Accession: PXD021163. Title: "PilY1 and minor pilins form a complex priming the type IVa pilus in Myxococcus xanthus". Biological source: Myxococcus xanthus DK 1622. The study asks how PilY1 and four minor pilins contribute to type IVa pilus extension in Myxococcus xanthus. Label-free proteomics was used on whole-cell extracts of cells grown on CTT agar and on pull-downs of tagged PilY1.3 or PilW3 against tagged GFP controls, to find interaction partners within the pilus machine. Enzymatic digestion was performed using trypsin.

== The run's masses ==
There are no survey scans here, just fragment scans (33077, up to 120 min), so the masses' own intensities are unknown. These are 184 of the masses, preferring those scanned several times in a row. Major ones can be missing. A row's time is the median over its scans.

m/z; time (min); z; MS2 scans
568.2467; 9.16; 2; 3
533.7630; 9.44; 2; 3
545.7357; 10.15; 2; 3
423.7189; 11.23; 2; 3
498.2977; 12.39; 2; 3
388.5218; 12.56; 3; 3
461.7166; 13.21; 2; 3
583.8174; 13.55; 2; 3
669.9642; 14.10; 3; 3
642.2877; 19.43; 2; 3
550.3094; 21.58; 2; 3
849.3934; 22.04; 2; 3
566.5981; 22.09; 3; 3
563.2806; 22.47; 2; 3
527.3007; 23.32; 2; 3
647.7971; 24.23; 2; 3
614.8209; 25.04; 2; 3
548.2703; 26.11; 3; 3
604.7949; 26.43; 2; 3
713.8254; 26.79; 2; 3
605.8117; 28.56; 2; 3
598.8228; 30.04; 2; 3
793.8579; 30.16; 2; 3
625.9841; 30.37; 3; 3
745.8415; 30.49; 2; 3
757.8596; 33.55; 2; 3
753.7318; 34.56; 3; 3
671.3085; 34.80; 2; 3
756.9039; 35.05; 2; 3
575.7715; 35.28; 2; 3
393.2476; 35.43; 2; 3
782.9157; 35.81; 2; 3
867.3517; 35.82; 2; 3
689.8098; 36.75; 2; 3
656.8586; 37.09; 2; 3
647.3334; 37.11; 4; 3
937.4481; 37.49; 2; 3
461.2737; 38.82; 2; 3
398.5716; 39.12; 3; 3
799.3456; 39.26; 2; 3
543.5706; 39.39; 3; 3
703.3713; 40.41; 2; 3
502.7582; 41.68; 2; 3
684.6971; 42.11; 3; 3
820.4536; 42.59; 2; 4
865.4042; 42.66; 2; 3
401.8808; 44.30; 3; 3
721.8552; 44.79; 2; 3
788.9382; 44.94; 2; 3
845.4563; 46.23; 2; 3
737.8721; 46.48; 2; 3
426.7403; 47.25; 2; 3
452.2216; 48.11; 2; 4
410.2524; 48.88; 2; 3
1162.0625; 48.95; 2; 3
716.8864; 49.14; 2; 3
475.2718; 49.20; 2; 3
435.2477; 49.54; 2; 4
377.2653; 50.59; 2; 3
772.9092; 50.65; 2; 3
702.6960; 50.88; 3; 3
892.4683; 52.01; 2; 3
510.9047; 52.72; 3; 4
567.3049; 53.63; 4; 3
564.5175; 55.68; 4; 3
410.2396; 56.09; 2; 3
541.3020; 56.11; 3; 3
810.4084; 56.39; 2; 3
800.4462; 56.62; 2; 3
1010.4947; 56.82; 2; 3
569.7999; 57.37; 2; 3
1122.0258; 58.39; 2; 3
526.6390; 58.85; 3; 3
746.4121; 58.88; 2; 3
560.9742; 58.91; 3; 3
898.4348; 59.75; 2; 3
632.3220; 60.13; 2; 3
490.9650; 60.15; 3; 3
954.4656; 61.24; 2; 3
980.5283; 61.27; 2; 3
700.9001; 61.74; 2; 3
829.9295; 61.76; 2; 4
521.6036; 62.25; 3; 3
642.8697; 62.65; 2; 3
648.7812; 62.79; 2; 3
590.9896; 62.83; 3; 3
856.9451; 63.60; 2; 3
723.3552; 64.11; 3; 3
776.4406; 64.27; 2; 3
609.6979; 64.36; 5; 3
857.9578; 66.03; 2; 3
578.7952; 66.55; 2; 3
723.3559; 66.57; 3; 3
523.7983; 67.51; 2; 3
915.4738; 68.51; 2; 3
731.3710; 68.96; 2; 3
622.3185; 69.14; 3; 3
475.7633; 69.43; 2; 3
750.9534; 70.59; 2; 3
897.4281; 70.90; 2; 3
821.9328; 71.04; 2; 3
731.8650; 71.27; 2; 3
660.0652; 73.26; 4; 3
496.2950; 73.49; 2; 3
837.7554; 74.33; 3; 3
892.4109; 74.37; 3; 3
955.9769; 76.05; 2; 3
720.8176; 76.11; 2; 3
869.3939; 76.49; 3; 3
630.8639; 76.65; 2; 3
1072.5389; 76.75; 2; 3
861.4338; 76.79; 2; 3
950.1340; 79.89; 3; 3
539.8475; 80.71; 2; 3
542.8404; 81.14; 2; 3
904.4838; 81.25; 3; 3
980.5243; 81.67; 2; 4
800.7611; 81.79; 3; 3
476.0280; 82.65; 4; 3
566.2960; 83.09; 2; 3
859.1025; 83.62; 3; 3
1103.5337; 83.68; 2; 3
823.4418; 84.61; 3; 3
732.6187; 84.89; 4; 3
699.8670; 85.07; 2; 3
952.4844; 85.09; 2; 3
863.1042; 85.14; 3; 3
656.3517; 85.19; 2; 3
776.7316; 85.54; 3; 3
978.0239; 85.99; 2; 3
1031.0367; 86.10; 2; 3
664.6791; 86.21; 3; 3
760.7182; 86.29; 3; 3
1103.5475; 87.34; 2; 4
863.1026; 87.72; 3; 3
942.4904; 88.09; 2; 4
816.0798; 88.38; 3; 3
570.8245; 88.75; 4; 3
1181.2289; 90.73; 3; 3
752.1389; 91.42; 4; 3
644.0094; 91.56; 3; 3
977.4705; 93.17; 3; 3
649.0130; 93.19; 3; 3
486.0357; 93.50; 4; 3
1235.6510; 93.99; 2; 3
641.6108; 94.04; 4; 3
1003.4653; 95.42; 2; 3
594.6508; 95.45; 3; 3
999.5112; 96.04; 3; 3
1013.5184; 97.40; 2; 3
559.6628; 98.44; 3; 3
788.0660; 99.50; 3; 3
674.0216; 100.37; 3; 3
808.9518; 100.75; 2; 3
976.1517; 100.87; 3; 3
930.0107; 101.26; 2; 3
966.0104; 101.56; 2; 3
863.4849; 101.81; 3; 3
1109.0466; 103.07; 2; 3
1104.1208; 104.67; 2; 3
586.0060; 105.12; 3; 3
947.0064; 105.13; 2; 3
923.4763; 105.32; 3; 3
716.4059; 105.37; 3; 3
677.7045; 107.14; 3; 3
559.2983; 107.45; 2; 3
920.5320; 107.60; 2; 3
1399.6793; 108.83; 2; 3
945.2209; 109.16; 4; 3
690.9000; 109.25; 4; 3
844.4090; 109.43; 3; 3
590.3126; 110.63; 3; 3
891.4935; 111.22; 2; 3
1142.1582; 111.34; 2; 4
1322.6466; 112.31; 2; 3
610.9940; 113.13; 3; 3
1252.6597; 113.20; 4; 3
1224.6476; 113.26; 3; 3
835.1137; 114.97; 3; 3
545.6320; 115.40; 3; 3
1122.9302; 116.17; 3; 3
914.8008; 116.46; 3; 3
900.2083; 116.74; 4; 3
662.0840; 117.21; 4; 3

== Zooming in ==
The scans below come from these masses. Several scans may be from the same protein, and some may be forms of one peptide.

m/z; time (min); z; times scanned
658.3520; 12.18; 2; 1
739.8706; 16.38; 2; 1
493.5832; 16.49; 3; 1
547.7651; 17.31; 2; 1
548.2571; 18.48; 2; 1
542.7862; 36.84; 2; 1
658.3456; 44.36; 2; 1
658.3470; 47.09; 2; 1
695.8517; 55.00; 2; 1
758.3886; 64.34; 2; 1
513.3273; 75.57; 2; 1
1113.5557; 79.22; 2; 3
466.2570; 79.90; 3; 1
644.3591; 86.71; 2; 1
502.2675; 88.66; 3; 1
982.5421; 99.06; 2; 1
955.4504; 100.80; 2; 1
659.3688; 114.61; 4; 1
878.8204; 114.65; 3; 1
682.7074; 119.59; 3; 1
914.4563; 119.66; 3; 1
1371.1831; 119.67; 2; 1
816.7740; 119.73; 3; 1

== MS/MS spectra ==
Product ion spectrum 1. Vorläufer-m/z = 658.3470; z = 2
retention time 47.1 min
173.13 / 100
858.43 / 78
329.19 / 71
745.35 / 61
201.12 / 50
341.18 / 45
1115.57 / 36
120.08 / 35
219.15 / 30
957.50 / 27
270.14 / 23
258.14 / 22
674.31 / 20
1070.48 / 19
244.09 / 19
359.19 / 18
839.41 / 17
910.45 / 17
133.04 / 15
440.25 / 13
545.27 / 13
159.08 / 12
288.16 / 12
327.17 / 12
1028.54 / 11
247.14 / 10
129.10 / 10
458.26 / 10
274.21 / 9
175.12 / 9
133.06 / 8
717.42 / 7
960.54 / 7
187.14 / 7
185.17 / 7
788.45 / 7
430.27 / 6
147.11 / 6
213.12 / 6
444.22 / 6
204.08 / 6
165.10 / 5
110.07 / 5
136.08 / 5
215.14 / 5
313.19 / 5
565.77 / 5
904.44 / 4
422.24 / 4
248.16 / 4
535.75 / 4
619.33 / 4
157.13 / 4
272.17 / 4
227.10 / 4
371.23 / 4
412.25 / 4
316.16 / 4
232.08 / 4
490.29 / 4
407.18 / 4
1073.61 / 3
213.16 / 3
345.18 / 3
Top hit: SISAVIAETDGPR (0.99)
Fragment matches: y1 (175.12), y2 (272.17), y3 (329.19), y4 (444.22), y5 (545.27), y6 (674.31), y7 (745.35), y8 (858.43), y9 (957.50), y10 (1028.54), y11 (1115.57), b2 (201.12), b3 (288.16), b4 (359.19), b5 (458.26), b3-H2O (270.14), b4-H2O (341.18), b5-H2O (440.25), a2 (173.13), int. SA (159.08), int. VI-CO (185.17), int. VI (213.16), int. SAV (258.14), int. ISAV (371.23)
Likely interfering peptide: VFC[Carbamidomethyl]AGYEELTK (2+, m/z 658.81): y1 (147.11), b2 (247.14), y2 (248.16), b3 (407.18), y4 (490.29), y5 (619.33), y7 (839.41), y8 (910.45), y9 (1070.48)

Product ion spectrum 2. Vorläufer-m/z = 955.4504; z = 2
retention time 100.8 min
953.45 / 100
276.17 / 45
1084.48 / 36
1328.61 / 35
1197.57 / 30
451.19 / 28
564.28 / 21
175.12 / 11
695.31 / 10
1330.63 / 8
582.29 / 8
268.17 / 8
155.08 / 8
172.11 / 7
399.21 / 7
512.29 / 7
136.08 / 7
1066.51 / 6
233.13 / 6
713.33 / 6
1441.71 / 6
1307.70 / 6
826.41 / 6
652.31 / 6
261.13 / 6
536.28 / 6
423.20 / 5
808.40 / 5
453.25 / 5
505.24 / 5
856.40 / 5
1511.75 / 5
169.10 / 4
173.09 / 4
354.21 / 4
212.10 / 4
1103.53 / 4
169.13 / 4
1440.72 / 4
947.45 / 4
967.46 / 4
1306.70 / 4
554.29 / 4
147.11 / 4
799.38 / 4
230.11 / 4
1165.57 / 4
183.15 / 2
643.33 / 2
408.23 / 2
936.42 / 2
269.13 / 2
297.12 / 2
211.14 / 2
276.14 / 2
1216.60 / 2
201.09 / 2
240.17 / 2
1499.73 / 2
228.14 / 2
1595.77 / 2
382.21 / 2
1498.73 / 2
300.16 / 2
Top hit: EAGGPGLMLMPGFFGGDTR (0.99)
Fragment matches: y1 (175.12), y2 (276.17), y5 (505.24), y6 (652.31), y7 (799.38), y8 (856.40), y9 (953.45), y10 (1084.48), y11 (1197.57), y12 (1328.61), y13 (1441.71), y14 (1498.73), y15 (1595.77), b2 (201.09), b7 (582.29), b8 (713.33), b9 (826.41), y9-NH3 (936.42), b4-H2O (297.12), b6-H2O (451.19), b7-H2O (564.28), b8-H2O (695.31), b9-H2O (808.40), a2 (173.09), a3 (230.11), a7 (554.29), int. GP (155.08), int. GGP (212.10), int. PGL (268.17), int. GGPG (269.13), int. PGLML (512.29), int. PGLMLM (643.33), y14 M+1 (1499.73)

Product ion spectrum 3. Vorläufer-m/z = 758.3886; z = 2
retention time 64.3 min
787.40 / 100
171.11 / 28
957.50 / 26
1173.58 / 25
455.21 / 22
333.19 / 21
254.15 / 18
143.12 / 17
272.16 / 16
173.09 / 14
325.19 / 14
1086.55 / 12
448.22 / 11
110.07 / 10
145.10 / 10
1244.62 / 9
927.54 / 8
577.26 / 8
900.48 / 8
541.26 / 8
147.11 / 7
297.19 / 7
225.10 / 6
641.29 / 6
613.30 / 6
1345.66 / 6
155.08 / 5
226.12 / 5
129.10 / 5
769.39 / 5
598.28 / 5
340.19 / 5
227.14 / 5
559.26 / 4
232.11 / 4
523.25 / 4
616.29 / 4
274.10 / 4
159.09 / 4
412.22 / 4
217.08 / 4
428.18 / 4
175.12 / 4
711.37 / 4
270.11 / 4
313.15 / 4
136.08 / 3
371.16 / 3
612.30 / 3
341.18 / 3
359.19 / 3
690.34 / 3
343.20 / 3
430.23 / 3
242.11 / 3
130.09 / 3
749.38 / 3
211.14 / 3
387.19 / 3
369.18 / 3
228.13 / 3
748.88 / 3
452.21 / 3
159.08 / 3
Top hit: VATASEGIPLEDWK (0.99)
Fragment matches: y1 (147.11), y2 (333.19), y3 (448.22), y4 (577.26), y5 (690.34), y6 (787.40), y7 (900.48), y8 (957.50), y9 (1086.55), y10 (1173.58), y11 (1244.62), y12 (1345.66), b2 (171.11), b3 (272.16), b4 (343.20), b5 (430.23), b7 (616.29), y1-H2O (129.10), y1-NH3 (130.09), y6-H2O (769.39), b3-H2O (254.15), b4-H2O (325.19), b5-H2O (412.22), b6-H2O (541.26), b7-H2O (598.28), b8-H2O (711.37), a2 (143.12), precursor-H2O++ (749.38), int. AT-CO (145.10), int. AT-H2O (155.08), int. AS (159.08), int. AT (173.09), int. IP (211.14), int. SE (217.08), int. SEG (274.10), int. PLE (340.19), int. SEGI (387.19), int. PLED (455.21), int. PLEDW (641.29), imm. W (159.09)

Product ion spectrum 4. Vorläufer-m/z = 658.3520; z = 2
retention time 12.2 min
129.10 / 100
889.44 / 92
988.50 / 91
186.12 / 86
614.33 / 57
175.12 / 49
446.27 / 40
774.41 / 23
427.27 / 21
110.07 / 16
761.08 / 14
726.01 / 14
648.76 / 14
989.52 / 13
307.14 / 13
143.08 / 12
Top hit: AAGKVDTIEQQR (0.90)
Fragment matches: y1 (175.12), y6 (774.41), y7 (889.44), y8 (988.50), b2 (143.08), b5 (427.27), y11-NH3++ (614.33), int. GK (186.12)

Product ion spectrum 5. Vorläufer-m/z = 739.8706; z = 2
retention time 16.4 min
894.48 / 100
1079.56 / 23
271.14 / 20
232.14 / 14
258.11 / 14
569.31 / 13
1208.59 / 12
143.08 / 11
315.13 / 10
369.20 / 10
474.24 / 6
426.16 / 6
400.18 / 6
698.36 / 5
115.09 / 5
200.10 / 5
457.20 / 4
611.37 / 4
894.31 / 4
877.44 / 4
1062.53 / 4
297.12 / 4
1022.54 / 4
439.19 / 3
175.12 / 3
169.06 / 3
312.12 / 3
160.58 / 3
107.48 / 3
Top hit: AAQEGQPVESLHGR (0.99)
Fragment matches: y1 (175.12), y2 (232.14), y3 (369.20), y5 (569.31), y6 (698.36), y8 (894.48), y9 (1022.54), y10 (1079.56), y11 (1208.59), b2 (143.08), b3 (271.14), b4 (400.18), b5 (457.20), y10-NH3 (1062.53), b5-H2O (439.19), a2 (115.09), int. AQ (200.10), int. QE (258.11), int. QEG-H2O (297.12), int. QEG (315.13)

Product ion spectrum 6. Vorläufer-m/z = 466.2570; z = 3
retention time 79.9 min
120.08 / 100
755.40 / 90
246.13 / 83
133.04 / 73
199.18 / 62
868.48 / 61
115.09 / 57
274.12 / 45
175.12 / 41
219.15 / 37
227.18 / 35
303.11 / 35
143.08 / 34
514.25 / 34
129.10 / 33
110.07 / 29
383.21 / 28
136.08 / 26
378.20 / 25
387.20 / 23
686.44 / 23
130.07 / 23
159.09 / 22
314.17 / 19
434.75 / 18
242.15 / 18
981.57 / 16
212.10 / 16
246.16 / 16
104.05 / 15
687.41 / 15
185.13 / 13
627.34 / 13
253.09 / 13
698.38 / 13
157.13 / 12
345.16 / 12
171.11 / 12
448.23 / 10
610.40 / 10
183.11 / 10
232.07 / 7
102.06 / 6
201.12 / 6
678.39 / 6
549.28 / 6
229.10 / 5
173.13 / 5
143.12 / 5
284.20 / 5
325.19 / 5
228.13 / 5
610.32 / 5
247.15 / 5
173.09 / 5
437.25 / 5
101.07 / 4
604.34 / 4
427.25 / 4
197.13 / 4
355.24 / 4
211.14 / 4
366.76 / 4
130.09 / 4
Top hit: AAC[Carbamidomethyl]LILGALMHAR (0.99)
Fragment matches: y1 (175.12), y2 (246.16), y3 (383.21), y4 (514.25), y5 (627.34), y5++ (314.17), y6 (698.38), y7 (755.40), y7++ (378.20), y8 (868.48), y8++ (434.75), y9 (981.57), b2 (143.08), b3 (303.11), y5-NH3 (610.32), a2 (115.09), int. LGA (242.15), int. ILG (284.20), int. AC[Carbamidomethyl]L (345.16), int. ILGA (355.24), int. C[Carbamidomethyl]LI (387.20), imm. M (104.05), imm. H (110.07), imm. C(cam) (133.04)

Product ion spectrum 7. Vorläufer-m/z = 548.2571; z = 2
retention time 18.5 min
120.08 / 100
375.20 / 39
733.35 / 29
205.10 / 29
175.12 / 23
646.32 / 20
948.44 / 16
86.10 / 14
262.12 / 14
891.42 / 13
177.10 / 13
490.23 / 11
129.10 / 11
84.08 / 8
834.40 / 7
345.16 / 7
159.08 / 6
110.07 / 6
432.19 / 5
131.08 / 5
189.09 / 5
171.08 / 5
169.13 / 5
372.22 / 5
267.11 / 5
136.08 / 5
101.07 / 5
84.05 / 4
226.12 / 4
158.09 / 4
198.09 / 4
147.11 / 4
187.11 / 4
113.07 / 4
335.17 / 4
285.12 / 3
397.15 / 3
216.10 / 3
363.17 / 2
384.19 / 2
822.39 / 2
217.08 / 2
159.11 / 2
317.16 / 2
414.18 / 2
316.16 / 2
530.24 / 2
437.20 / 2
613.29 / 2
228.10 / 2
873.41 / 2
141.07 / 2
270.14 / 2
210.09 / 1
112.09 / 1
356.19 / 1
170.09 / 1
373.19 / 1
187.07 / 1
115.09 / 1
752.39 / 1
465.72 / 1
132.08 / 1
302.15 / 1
Top hit: FGGTSVGN[Deamidated]AER (0.99)
Fragment matches: y1 (175.12), y3 (375.20), y4 (490.23), y6 (646.32), y7 (733.35), y8 (834.40), y9 (891.42), y10 (948.44), b2 (205.10), b3 (262.12), b4 (363.17), y1-NH3 (158.09), y9-H2O (873.41), y9-H2O++ (437.20), y10-H2O++ (465.72), b4-H2O (345.16), b5-H2O (432.19), a2 (177.10), a4 (335.17), int. GT-CO (131.08), int. GT-H2O (141.07), int. GT (159.08), int. SV-CO (159.11), int. TS-H2O (171.08), int. N[Deamidated]A (187.07), int. SV (187.11), int. TS (189.09), int. GGT-H2O (198.09), int. GGT (216.10), imm. E-H2O (84.05), imm. R-NH3 (112.09), imm. F (120.08)

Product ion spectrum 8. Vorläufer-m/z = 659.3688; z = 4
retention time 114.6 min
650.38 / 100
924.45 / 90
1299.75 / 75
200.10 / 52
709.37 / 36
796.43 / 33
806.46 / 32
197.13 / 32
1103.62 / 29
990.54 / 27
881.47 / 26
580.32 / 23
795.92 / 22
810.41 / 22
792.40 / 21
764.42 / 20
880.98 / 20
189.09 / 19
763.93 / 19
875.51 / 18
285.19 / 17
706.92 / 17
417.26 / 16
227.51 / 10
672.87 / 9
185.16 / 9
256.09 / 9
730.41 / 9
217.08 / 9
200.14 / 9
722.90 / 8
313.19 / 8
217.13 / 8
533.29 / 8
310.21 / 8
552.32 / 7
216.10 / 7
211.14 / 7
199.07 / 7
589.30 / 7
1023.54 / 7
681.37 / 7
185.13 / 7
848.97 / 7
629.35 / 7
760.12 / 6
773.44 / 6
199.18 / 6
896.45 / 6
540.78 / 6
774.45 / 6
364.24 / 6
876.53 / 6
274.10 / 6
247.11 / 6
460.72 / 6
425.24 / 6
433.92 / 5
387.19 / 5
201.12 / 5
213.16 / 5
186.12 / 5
Top hit: RFLYETNVGAALPVIDTLKNMLR (0.99)
Fragment matches: y4 (533.29), y6 (774.45), y7 (875.51), y8 (990.54), y9 (1103.62), y9++ (552.32), y11 (1299.75), y11++ (650.38), y11+++ (433.92), y12++ (706.92), y15++ (806.46), b3 (417.26), b4 (580.32), b5 (709.37), b6 (810.41), b7 (924.45), b8 (1023.54), b9++ (540.78), b6-H2O (792.40), a5 (681.37), int. AL (185.13), int. VI-CO (185.16), int. DT-CO (189.09), int. PV (197.13), int. DT-H2O (199.07), int. GAA (200.10), int. LP (211.14), int. VI (213.16), int. TN (216.10), int. DT (217.08), int. LPV (310.21), int. GAAL (313.19), int. PVID (425.24)

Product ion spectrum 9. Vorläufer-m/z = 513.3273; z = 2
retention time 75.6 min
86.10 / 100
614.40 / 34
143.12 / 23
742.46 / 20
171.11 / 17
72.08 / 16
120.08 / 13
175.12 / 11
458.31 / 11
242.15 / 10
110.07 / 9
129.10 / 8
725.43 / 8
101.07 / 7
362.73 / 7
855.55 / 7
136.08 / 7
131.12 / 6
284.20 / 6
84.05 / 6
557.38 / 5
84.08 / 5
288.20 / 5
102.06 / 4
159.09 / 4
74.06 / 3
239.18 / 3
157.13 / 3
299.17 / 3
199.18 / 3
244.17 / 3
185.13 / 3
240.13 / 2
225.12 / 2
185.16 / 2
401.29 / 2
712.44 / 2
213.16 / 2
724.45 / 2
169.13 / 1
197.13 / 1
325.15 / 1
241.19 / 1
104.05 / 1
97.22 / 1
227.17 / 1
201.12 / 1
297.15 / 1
Top hit: GLLQGVGLLR (0.99)
Fragment matches: y1 (175.12), y2 (288.20), y3 (401.29), y4 (458.31), y5 (557.38), y6 (614.40), y7 (742.46), y8 (855.55), b2 (171.11), b3 (284.20), y7-NH3 (725.43), a2 (143.12), int. LL-CO (199.18), int. LL (227.17), int. LQ (242.15), int. LQG (299.17), imm. V (72.08), imm. Q-NH3 (84.05), imm. L/I (86.10), imm. Q (101.07)

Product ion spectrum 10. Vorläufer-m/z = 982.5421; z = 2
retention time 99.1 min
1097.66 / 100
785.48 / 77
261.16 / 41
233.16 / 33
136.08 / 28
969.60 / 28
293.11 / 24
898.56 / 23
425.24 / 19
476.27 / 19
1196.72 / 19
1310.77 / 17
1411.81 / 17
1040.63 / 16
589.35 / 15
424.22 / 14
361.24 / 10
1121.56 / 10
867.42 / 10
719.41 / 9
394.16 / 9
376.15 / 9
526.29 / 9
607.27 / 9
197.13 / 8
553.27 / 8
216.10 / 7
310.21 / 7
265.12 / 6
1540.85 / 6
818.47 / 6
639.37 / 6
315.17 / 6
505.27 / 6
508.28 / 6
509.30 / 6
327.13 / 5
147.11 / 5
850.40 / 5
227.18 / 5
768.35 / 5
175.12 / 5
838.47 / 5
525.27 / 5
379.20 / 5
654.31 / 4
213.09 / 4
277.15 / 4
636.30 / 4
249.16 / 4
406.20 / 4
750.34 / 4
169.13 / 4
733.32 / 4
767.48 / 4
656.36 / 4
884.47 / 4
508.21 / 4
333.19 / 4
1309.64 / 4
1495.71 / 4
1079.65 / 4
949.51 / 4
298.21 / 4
Top hit: FLYETNVGAALPVIDTLK (0.99)
Fragment matches: y1 (147.11), y3 (361.24), y4 (476.27), y5 (589.35), y7 (785.48), y8 (898.56), y9 (969.60), y10 (1040.63), y11 (1097.66), y12 (1196.72), y13 (1310.77), y14 (1411.81), y15 (1540.85), b2 (261.16), b3 (424.22), b4 (553.27), b5 (654.31), b6 (768.35), b7 (867.42), y11-H2O (1079.65), b5-H2O (636.30), b6-H2O (750.34), b7-NH3 (850.40), a2 (233.16), a4 (525.27), int. PV-CO (169.13), int. PV (197.13), int. TN (216.10), int. LY-CO (249.16), int. YE-CO (265.12), int. LY (277.15), int. YE (293.11), int. LPV (310.21), int. TNV (315.17), int. YET-H2O (376.15), int. YET (394.16), int. LYE (406.20), int. PVID (425.24), int. YETN (508.21), int. PVIDT (526.29), int. PVIDTL (639.37), imm. Y (136.08)

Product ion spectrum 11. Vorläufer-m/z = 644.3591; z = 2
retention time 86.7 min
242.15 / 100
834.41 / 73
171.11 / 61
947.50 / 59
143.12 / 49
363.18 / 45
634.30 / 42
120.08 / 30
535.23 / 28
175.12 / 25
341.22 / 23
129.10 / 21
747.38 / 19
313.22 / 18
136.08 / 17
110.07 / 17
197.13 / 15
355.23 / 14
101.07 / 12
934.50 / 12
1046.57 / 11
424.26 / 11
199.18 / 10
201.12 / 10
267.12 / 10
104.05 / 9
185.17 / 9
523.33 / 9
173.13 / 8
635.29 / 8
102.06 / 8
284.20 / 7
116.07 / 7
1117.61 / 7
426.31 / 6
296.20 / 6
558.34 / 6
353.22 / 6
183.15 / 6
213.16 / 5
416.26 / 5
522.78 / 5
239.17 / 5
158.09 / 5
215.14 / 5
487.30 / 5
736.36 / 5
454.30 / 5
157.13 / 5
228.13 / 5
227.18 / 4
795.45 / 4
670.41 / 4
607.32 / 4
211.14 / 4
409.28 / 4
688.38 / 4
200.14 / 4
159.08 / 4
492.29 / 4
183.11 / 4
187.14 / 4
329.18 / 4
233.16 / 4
Top hit: GLAVLSIVGDGMR (0.99)
Fragment matches: y1 (175.12), y3 (363.18), y5 (535.23), y6 (634.30), y7 (747.38), y8 (834.41), y9 (947.50), y10 (1046.57), y11 (1117.61), b2 (171.11), b3 (242.15), b4 (341.22), b5 (454.30), y1-NH3 (158.09), b6-H2O (523.33), a2 (143.12), a4 (313.22), a5 (426.31), int. LS-CO (173.13), int. LS-H2O (183.11), int. VL-CO (185.17), int. LS (201.12), int. VL (213.16), int. LAV (284.20), imm. M (104.05)

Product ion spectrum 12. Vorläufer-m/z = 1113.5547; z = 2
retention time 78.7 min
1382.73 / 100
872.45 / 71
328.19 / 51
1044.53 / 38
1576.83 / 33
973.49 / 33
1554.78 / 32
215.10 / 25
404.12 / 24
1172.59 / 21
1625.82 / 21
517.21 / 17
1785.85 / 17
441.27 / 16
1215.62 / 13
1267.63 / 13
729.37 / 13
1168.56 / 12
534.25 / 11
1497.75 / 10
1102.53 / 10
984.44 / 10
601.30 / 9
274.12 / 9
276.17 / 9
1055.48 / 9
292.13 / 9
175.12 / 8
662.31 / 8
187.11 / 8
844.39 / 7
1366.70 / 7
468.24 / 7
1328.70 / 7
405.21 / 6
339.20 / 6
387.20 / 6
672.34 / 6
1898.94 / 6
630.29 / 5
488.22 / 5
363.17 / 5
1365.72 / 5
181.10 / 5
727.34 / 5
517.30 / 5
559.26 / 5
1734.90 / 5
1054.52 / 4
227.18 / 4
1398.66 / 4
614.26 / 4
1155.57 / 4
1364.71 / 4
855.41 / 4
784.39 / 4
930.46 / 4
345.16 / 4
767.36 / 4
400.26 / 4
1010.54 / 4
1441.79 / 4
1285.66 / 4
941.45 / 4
Top hit: DVILC[Carbamidomethyl]AGDPLQATPLQEETR (0.99)
Fragment matches: y1 (175.12), y2 (276.17), y3 (405.21), y4 (534.25), y5 (662.31), y7 (872.45), y8 (973.49), y9 (1044.53), y10 (1172.59), y12 (1382.73), y13 (1497.75), y14 (1554.78), y15 (1625.82), y16 (1785.85), y17 (1898.94), b2 (215.10), b3 (328.19), b4 (441.27), b5 (601.30), b6 (672.34), b8 (844.39), b10 (1054.52), y10-NH3 (1155.57), y12-H2O (1364.71), a2 (187.11), int. IL (227.18), int. LC[Carbamidomethyl] (274.12), int. PLQ (339.20), int. LC[Carbamidomethyl]A (345.16), int. ILC[Carbamidomethyl] (387.20), int. C[Carbamidomethyl]AGD (404.12), int. PLQE (468.24), y12-H2O M+1 (1365.72)
Likely interfering peptide: YQAEGTPLVVLAGAEYGTGSSR (2+, m/z 1113.56): b2 (292.13), b3 (363.17), y10 (984.44), y11 (1055.48), y12 (1168.56), y13 (1267.63), y14 (1366.70), y16 (1576.83), y18 (1734.90)

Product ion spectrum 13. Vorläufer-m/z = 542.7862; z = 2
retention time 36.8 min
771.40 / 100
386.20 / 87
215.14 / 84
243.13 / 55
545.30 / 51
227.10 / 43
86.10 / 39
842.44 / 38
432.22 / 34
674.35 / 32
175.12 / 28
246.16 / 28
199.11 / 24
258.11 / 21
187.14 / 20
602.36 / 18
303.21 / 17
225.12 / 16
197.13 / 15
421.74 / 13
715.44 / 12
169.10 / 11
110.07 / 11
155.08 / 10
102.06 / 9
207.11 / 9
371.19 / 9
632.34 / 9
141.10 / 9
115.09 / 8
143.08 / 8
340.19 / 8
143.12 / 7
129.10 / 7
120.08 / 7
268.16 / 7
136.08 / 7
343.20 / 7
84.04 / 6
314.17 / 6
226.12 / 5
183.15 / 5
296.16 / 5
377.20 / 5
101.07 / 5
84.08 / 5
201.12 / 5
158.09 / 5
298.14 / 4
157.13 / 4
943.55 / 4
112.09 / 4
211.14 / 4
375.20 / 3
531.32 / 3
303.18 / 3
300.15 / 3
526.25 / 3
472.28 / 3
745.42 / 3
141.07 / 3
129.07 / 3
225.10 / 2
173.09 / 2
Top hit: ELAPELGEAR (0.99)
Fragment matches: y1 (175.12), y2 (246.16), y3 (375.20), y4 (432.22), y5 (545.30), y6 (674.35), y7 (771.40), y7++ (386.20), y8 (842.44), b2 (243.13), b3 (314.17), y1-NH3 (158.09), y7-H2O++ (377.20), b2-H2O (225.12), b3-H2O (296.16), a1 (102.06), a2 (215.14), int. AP-CO (141.10), int. AP (169.10), int. PE-CO (199.11), int. PE (227.10), int. APE (298.14), int. ELG (300.15), int. PEL (340.19), int. PELGE (526.25), imm. E-H2O (84.04), imm. L/I (86.10), imm. R-NH3 (112.09)
Likely interfering peptide: AADLIALDKR (2+, m/z 543.32): b2 (143.08), b3 (258.11), y2 (303.21), b4 (371.19), y4 (531.32), y5 (602.36), y6 (715.44)

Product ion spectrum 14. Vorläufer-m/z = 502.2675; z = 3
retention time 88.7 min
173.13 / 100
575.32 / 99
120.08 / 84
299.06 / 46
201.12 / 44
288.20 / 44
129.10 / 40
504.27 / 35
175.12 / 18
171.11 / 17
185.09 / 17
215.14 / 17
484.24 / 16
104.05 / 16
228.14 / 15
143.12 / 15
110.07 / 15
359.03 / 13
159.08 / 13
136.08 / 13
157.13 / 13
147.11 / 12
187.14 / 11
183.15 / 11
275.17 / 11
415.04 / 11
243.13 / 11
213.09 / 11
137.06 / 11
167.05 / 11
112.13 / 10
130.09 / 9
Top hit: SLEEGLSTLASELR (0.90)
Fragment matches: y1 (175.12), y2 (288.20), y4 (504.27), y5 (575.32), b2 (201.12), a2 (173.13), int. GL-CO (143.12), int. AS (159.08), int. GL (171.11), int. TL-CO (187.14), int. TL (215.14), int. LE (243.13)

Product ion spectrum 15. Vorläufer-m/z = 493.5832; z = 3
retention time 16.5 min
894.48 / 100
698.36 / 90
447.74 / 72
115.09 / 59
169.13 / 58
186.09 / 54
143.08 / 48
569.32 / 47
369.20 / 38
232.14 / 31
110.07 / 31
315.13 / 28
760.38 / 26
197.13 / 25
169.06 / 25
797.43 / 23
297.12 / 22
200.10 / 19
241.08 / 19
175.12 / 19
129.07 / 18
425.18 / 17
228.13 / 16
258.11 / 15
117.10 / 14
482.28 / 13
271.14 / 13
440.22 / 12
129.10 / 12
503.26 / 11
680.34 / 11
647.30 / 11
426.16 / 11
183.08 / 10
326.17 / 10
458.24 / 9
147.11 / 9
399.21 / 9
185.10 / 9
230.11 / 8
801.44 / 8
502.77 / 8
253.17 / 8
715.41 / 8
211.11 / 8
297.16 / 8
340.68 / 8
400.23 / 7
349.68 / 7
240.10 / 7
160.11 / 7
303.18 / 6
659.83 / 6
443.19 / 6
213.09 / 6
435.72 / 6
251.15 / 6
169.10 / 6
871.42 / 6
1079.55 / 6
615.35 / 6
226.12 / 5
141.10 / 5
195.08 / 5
The same neutral mass as scan 5, in a different charge state and at about the same time. The peaks in common include scan 5's b3, y1, y2, y3, y5, y6, y8 and y10.
Top hit: AAQEGQPVESLHGR (0.99)
Fragment matches: y1 (175.12), y2 (232.14), y3 (369.20), y3++ (185.10), y4 (482.28), y5 (569.32), y6 (698.36), y6++ (349.68), y7 (797.43), y7++ (399.21), y8 (894.48), y8++ (447.74), y10 (1079.55), b2 (143.08), b3 (271.14), y6-H2O (680.34), y6-H2O++ (340.68), y9-H2O++ (502.77), y9-NH3++ (503.26), y12-H2O++ (659.83), a2 (115.09), int. PV-CO (169.13), int. GQ (186.09), int. PV (197.13), int. AQ (200.10), int. QP (226.12), int. QE-CO (230.11), int. QE-H2O (240.10), int. LH (251.15), int. QE (258.11), int. QEG-H2O (297.12), int. QEG (315.13), int. PVE (326.17), int. QEGQ (443.19), imm. H (110.07)

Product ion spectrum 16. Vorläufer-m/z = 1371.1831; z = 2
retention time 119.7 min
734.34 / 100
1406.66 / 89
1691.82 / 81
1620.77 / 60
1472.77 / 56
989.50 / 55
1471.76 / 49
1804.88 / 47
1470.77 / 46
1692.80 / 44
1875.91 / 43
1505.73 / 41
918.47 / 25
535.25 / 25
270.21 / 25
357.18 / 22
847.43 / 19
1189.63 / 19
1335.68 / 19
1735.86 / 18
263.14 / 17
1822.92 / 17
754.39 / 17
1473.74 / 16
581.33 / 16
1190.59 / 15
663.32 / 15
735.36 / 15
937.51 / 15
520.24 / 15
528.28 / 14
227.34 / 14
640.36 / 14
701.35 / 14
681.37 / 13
Top hit: VGVAGTFFSALADVGC[Carbamidomethyl]SIAAIAQGSSER (0.90)
Fragment matches: y5 (535.25), y6 (663.32), y7 (734.34), y8 (847.43), y9 (918.47), y10 (989.50), y12 (1189.63), y14 (1406.66), y15 (1505.73), y16 (1620.77), y17 (1691.82), y18 (1804.88), y19 (1875.91), b14 (1335.68)

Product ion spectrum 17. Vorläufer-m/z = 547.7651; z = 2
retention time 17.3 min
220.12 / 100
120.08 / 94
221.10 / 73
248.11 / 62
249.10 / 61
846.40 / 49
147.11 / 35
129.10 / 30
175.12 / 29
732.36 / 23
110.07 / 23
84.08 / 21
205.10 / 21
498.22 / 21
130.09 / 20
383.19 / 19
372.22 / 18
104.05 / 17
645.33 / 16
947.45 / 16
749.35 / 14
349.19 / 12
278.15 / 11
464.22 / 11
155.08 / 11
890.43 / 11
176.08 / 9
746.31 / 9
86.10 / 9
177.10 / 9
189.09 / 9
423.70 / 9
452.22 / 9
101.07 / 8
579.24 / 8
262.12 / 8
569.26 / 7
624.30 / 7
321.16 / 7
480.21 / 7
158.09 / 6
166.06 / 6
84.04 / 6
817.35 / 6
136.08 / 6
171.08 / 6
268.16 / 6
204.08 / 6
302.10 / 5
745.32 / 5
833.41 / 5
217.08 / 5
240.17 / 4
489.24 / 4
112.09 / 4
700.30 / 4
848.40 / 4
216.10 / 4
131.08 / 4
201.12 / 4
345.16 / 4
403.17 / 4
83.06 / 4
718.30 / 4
Compared with scan 7, this peptide measures about 0.98 Da lighter. Recurring here: that scan's b2, b3 and y1. Shifted by that mass: that scan's y4 to 489.24, y6 to 645.33, y7 to 732.36, y8 to 833.41, y9 to 890.43.
Top hit: FGGTSVGNAER (0.99)
Fragment matches: y1 (175.12), y4 (489.24), y6 (645.33), y7 (732.36), y8 (833.41), y9 (890.43), y10 (947.45), b2 (205.10), b3 (262.12), y1-NH3 (158.09), b4-H2O (345.16), a2 (177.10), int. GGT (216.10), imm. E-H2O (84.04), imm. R-NH3 (112.09), imm. F (120.08)

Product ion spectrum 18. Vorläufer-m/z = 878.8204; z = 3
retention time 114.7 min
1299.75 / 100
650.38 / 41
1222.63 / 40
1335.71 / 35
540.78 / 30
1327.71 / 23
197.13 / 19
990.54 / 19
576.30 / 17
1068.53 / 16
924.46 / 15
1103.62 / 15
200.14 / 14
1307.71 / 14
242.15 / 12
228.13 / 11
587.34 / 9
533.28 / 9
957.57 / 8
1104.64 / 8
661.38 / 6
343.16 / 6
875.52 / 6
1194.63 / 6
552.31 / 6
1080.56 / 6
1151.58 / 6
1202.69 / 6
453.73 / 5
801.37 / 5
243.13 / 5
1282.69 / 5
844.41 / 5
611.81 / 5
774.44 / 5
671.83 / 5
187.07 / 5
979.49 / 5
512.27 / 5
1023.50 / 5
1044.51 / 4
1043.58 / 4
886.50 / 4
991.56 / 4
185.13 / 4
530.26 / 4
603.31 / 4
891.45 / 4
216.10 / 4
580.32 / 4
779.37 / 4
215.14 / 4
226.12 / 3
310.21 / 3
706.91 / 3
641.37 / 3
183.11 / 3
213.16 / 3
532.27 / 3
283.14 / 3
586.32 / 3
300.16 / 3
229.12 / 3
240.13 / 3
Same neutral mass as scan 8, in a different charge state and at about the same time. The peaks in common include that scan's b9++, y7, y8, y9, y9++, y11, y11++ and y12++.
Top hit: RFLYETNVGAALPVIDTLKNMLR (0.99)
Fragment matches: y5 (661.38), y7 (875.52), y8 (990.54), y9 (1103.62), y9++ (552.31), y10 (1202.69), y11 (1299.75), y11++ (650.38), y12++ (706.91), b4 (580.32), b7 (924.46), b8++ (512.27), b9 (1080.56), b9++ (540.78), b10 (1151.58), b10++ (576.30), b11 (1222.63), b11++ (611.81), b12 (1335.71), y11-H2O++ (641.37), b7-H2O++ (453.73), b9-NH3++ (532.27), b11-NH3++ (603.31), a11 (1194.63), a12 (1307.71), int. AL (185.13), int. PV (197.13), int. VI (213.16), int. TL (215.14), int. TN (216.10), int. VGA (228.13), int. ID (229.12), int. LPV (310.21)

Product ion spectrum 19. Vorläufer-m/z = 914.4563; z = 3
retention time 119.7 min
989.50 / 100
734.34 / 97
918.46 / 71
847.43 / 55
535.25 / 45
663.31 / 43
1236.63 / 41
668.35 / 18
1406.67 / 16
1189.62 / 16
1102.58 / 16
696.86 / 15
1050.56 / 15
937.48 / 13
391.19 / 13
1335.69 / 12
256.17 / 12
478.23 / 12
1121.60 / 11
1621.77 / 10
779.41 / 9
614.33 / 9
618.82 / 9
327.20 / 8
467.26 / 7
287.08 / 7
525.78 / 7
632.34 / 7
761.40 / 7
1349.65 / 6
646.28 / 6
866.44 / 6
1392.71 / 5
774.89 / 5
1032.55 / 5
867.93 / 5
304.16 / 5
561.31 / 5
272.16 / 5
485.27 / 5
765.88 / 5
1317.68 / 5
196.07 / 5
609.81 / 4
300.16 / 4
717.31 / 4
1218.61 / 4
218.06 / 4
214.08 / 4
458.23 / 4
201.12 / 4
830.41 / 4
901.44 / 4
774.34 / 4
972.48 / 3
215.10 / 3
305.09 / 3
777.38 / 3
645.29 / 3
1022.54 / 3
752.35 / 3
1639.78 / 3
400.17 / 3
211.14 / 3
Same neutral mass as scan 16, in a different charge state and at about the same time. Shared peaks include scan 16's y5, y6, y7, y8, y9, y10, y12 and y14.
Top hit: VGVAGTFFSALADVGC[Carbamidomethyl]SIAAIAQGSSER (0.99)
Fragment matches: y2 (304.16), y3 (391.19), y4 (478.23), y5 (535.25), y6 (663.31), y7 (734.34), y8 (847.43), y9 (918.46), y10 (989.50), y11 (1102.58), y12 (1189.62), y13 (1349.65), y14 (1406.67), b3 (256.17), b4 (327.20), b6 (485.27), b7 (632.34), b8 (779.41), b9 (866.44), b10 (937.48), b11 (1050.56), b12 (1121.60), b13 (1236.63), b14 (1335.69), b15 (1392.71), b17 (1639.78), y6-NH3 (646.28), y7-NH3 (717.31), y8-NH3 (830.41), y9-NH3 (901.44), y10-NH3 (972.48), b6-H2O (467.26), b7-H2O (614.33), b8-H2O (761.40), b11-H2O (1032.55), b13-H2O (1218.61), b14-H2O (1317.68), b17-H2O (1621.77), int. SI (201.12), int. DV (215.10), int. GC[Carbamidomethyl] (218.06), int. SAL (272.16), int. GC[Carbamidomethyl]S-H2O (287.08), int. LAD (300.16), int. GC[Carbamidomethyl]S (305.09)

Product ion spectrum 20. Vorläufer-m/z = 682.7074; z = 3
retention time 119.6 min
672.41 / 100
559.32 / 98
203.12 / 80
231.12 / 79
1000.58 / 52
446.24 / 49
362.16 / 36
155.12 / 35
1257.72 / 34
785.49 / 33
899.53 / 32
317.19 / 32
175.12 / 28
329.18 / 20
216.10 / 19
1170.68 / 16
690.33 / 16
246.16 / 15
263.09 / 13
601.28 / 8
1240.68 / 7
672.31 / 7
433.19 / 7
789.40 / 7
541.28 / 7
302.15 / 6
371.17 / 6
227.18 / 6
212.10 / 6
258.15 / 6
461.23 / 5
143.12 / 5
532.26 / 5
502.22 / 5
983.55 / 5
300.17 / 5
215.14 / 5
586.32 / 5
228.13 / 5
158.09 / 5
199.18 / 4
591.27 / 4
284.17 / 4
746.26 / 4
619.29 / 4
Top hit: VMMVASAVSGITNLLLEAAR (0.99)
Fragment matches: y1 (175.12), y2 (246.16), y3 (317.19), y4 (446.24), y5 (559.32), y6 (672.41), y7 (785.49), y8 (899.53), y9 (1000.58), y11 (1170.68), y12 (1257.72), b2 (231.12), b3 (362.16), b4 (461.23), b5 (532.26), b6 (619.29), b7 (690.33), b8 (789.40), y1-NH3 (158.09), y3-NH3 (300.17), y9-NH3 (983.55), y12-NH3 (1240.68), b6-H2O (601.28), a2 (203.12), int. LL-CO (199.18), int. IT (215.14), int. TN (216.10), int. LL (227.18), int. NL (228.13), int. VAS (258.15), int. MM (263.09), int. MVA (302.15), int. ITN (329.18), int. MMVA (433.19)

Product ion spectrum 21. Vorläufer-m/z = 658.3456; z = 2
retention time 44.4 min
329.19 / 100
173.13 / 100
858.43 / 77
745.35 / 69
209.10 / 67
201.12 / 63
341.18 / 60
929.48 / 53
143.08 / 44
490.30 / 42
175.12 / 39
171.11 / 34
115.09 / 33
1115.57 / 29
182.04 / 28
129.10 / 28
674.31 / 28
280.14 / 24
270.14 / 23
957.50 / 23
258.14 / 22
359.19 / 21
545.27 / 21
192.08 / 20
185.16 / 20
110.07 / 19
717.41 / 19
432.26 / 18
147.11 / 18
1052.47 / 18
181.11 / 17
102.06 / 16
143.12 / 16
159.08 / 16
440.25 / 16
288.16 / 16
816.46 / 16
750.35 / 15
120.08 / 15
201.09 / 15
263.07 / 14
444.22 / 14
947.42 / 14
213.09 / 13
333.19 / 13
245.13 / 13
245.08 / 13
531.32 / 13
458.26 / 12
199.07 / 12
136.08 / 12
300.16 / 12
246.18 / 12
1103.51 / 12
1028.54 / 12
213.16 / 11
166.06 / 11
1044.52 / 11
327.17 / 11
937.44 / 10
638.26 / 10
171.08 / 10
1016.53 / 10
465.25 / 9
The same precursor as scan 1, but 3 min earlier. The peaks in common include that scan's y4, y5, y6, y7, y8, y9, y10 and y11.
Top hit: SISAVIAETDGPR (0.99)
Fragment matches: y1 (175.12), y3 (329.19), y4 (444.22), y5 (545.27), y6 (674.31), y7 (745.35), y8 (858.43), y9 (957.50), y10 (1028.54), y11 (1115.57), b2 (201.12), b3 (288.16), b4 (359.19), b5 (458.26), b11 (1044.52), b3-H2O (270.14), b4-H2O (341.18), b5-H2O (440.25), a2 (173.13), a11 (1016.53), int. AV-CO (143.12), int. SA (159.08), int. AV (171.11), int. VI-CO (185.16), int. AE (201.09), int. VI (213.16), int. SAV (258.14), imm. E (102.06)

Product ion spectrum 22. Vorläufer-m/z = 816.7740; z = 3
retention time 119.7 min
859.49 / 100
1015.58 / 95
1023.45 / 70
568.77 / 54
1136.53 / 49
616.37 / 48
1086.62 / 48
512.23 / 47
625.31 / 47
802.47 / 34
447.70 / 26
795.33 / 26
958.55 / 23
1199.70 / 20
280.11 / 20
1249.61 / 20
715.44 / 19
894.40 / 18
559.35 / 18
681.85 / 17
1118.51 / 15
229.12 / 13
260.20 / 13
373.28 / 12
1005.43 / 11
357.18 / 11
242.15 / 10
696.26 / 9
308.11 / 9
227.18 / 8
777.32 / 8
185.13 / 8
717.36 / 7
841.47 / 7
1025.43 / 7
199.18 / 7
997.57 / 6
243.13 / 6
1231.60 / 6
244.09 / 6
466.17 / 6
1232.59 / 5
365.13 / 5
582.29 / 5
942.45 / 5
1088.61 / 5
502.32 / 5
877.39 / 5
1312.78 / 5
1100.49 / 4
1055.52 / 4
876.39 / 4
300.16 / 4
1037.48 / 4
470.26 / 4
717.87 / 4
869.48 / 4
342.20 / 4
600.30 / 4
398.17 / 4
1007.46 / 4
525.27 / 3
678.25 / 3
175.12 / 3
Top hit: C[Carbamidomethyl]FGTTEVVELLLAGVGSVGGELLK (0.99)
Fragment matches: y2 (260.20), y3 (373.28), y4 (502.32), y5 (559.35), y6 (616.37), y7 (715.44), y8 (802.47), y9 (859.49), y10 (958.55), y11 (1015.58), y12 (1086.62), y13 (1199.70), y14 (1312.78), b2 (308.11), b3 (365.13), b4 (466.17), b6 (696.26), b7 (795.33), b8 (894.40), b9 (1023.45), b10 (1136.53), b11 (1249.61), y9-H2O (841.47), y11-H2O (997.57), b6-H2O (678.25), b7-H2O (777.32), b8-H2O (876.39), b9-H2O (1005.43), b10-H2O (1118.51), b11-H2O (1231.60), a2 (280.11), int. LA (185.13), int. LL-CO (199.18), int. LL (227.18), int. EV (229.12), int. LAG (242.15), int. EL (243.13), int. GGE (244.09), int. GEL (300.16), int. VEL (342.20), int. GGEL (357.18), b8-H2O M+1 (877.39)

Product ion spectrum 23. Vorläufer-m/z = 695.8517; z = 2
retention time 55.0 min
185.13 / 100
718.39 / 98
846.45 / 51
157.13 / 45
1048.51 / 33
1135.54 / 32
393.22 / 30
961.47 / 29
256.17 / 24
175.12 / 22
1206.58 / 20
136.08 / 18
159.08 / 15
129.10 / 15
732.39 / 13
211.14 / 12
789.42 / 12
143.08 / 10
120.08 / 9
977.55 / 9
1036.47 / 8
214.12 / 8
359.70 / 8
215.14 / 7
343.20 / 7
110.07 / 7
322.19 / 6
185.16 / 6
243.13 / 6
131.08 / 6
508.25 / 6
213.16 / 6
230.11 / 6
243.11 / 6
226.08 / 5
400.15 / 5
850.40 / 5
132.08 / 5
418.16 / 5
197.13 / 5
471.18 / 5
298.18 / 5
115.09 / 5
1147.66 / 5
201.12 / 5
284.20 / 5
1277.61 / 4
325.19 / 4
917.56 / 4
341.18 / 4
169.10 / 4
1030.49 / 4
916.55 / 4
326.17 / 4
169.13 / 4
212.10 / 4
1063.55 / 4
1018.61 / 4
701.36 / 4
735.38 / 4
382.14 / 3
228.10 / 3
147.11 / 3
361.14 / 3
Top hit: LAASSDGAPLDAFR (0.99)
Fragment matches: y1 (175.12), y2 (322.19), y3 (393.22), y4 (508.25), y6 (718.39), y7 (789.42), y8 (846.45), y9 (961.47), y10 (1048.51), y11 (1135.54), y12 (1206.58), y13 (1277.61), b2 (185.13), b3 (256.17), b4 (343.20), y6-NH3 (701.36), y10-H2O (1030.49), b4-H2O (325.19), a2 (157.13), int. AA-CO (115.09), int. AS-CO (131.08), int. AA (143.08), int. AS (159.08), int. AP (169.10), int. PL (211.14), int. AAS-H2O (212.10), int. AAS (230.11), int. PLD (326.17), int. ASSD (361.14), imm. F (120.08)

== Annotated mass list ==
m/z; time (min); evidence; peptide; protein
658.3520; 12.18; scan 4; AAGKVDTIEQQR; Aspartate kinase/homoserine dehydrogenase (Q1DA24)
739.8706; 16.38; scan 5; AAQEGQPVESLHGR; Aspartate kinase/homoserine dehydrogenase (Q1DA24)
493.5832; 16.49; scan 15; AAQEGQPVESLHGR; Aspartate kinase/homoserine dehydrogenase (Q1DA24)
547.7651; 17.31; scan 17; FGGTSVGNAER; Aspartate kinase/homoserine dehydrogenase (Q1DA24)
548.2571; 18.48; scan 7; FGGTSVGN[Deamidated]AER; Aspartate kinase/homoserine dehydrogenase (Q1DA24)
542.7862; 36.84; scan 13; ELAPELGEAR; Aspartate kinase/homoserine dehydrogenase (Q1DA24)
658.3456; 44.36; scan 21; SISAVIAETDGPR; Aspartate kinase/homoserine dehydrogenase (Q1DA24)
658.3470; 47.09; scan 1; SISAVIAETDGPR; Aspartate kinase/homoserine dehydrogenase (Q1DA24)
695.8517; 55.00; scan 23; LAASSDGAPLDAFR; Aspartate kinase/homoserine dehydrogenase (Q1DA24)
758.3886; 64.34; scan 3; VATASEGIPLEDWK; Aspartate kinase/homoserine dehydrogenase (Q1DA24)
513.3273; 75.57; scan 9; GLLQGVGLLR; Aspartate kinase/homoserine dehydrogenase (Q1DA24)
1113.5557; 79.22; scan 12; DVILC[Carbamidomethyl]AGDPLQATPLQEETR; Aspartate kinase/homoserine dehydrogenase (Q1DA24)
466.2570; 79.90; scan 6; AAC[Carbamidomethyl]LILGALMHAR; Aspartate kinase/homoserine dehydrogenase (Q1DA24)
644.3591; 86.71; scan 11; GLAVLSIVGDGMR; Aspartate kinase/homoserine dehydrogenase (Q1DA24)
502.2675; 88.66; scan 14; SLEEGLSTLASELR; Aspartate kinase/homoserine dehydrogenase (Q1DA24)
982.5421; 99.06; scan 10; FLYETNVGAALPVIDTLK; Aspartate kinase/homoserine dehydrogenase (Q1DA24)
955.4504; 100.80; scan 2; EAGGPGLMLMPGFFGGDTR; Aspartate kinase/homoserine dehydrogenase (Q1DA24)
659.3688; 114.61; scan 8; RFLYETNVGAALPVIDTLKNMLR; Aspartate kinase/homoserine dehydrogenase (Q1DA24)
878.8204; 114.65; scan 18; RFLYETNVGAALPVIDTLKNMLR; Aspartate kinase/homoserine dehydrogenase (Q1DA24)
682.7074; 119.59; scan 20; VMMVASAVSGITNLLLEAAR; Aspartate kinase/homoserine dehydrogenase (Q1DA24)
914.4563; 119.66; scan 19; VGVAGTFFSALADVGC[Carbamidomethyl]SIAAIAQGSSER; Aspartate kinase/homoserine dehydrogenase (Q1DA24)
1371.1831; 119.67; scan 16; VGVAGTFFSALADVGC[Carbamidomethyl]SIAAIAQGSSER; Aspartate kinase/homoserine dehydrogenase (Q1DA24)
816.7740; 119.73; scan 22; C[Carbamidomethyl]FGTTEVVELLLAGVGSVGGELLK; Aspartate kinase/homoserine dehydrogenase (Q1DA24)

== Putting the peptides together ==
- Scans 1, 2, 3, 4, 5, 6, 7, 8, 9, 10, 11, 12, 13, 14, 15, 16, 17, 18, 19, 20, 21, 22 and 23: 18 peptides of Aspartate kinase/homoserine dehydrogenase (MXAN_2278, Q1DA24). These scans cover residues 6-16, 33-66, 77-86, 89-112, 129-141, 152-171, 179-197, 384-408, 411-451, 460-483, 510-523, 526-539 and 603-625 of its 819 residues.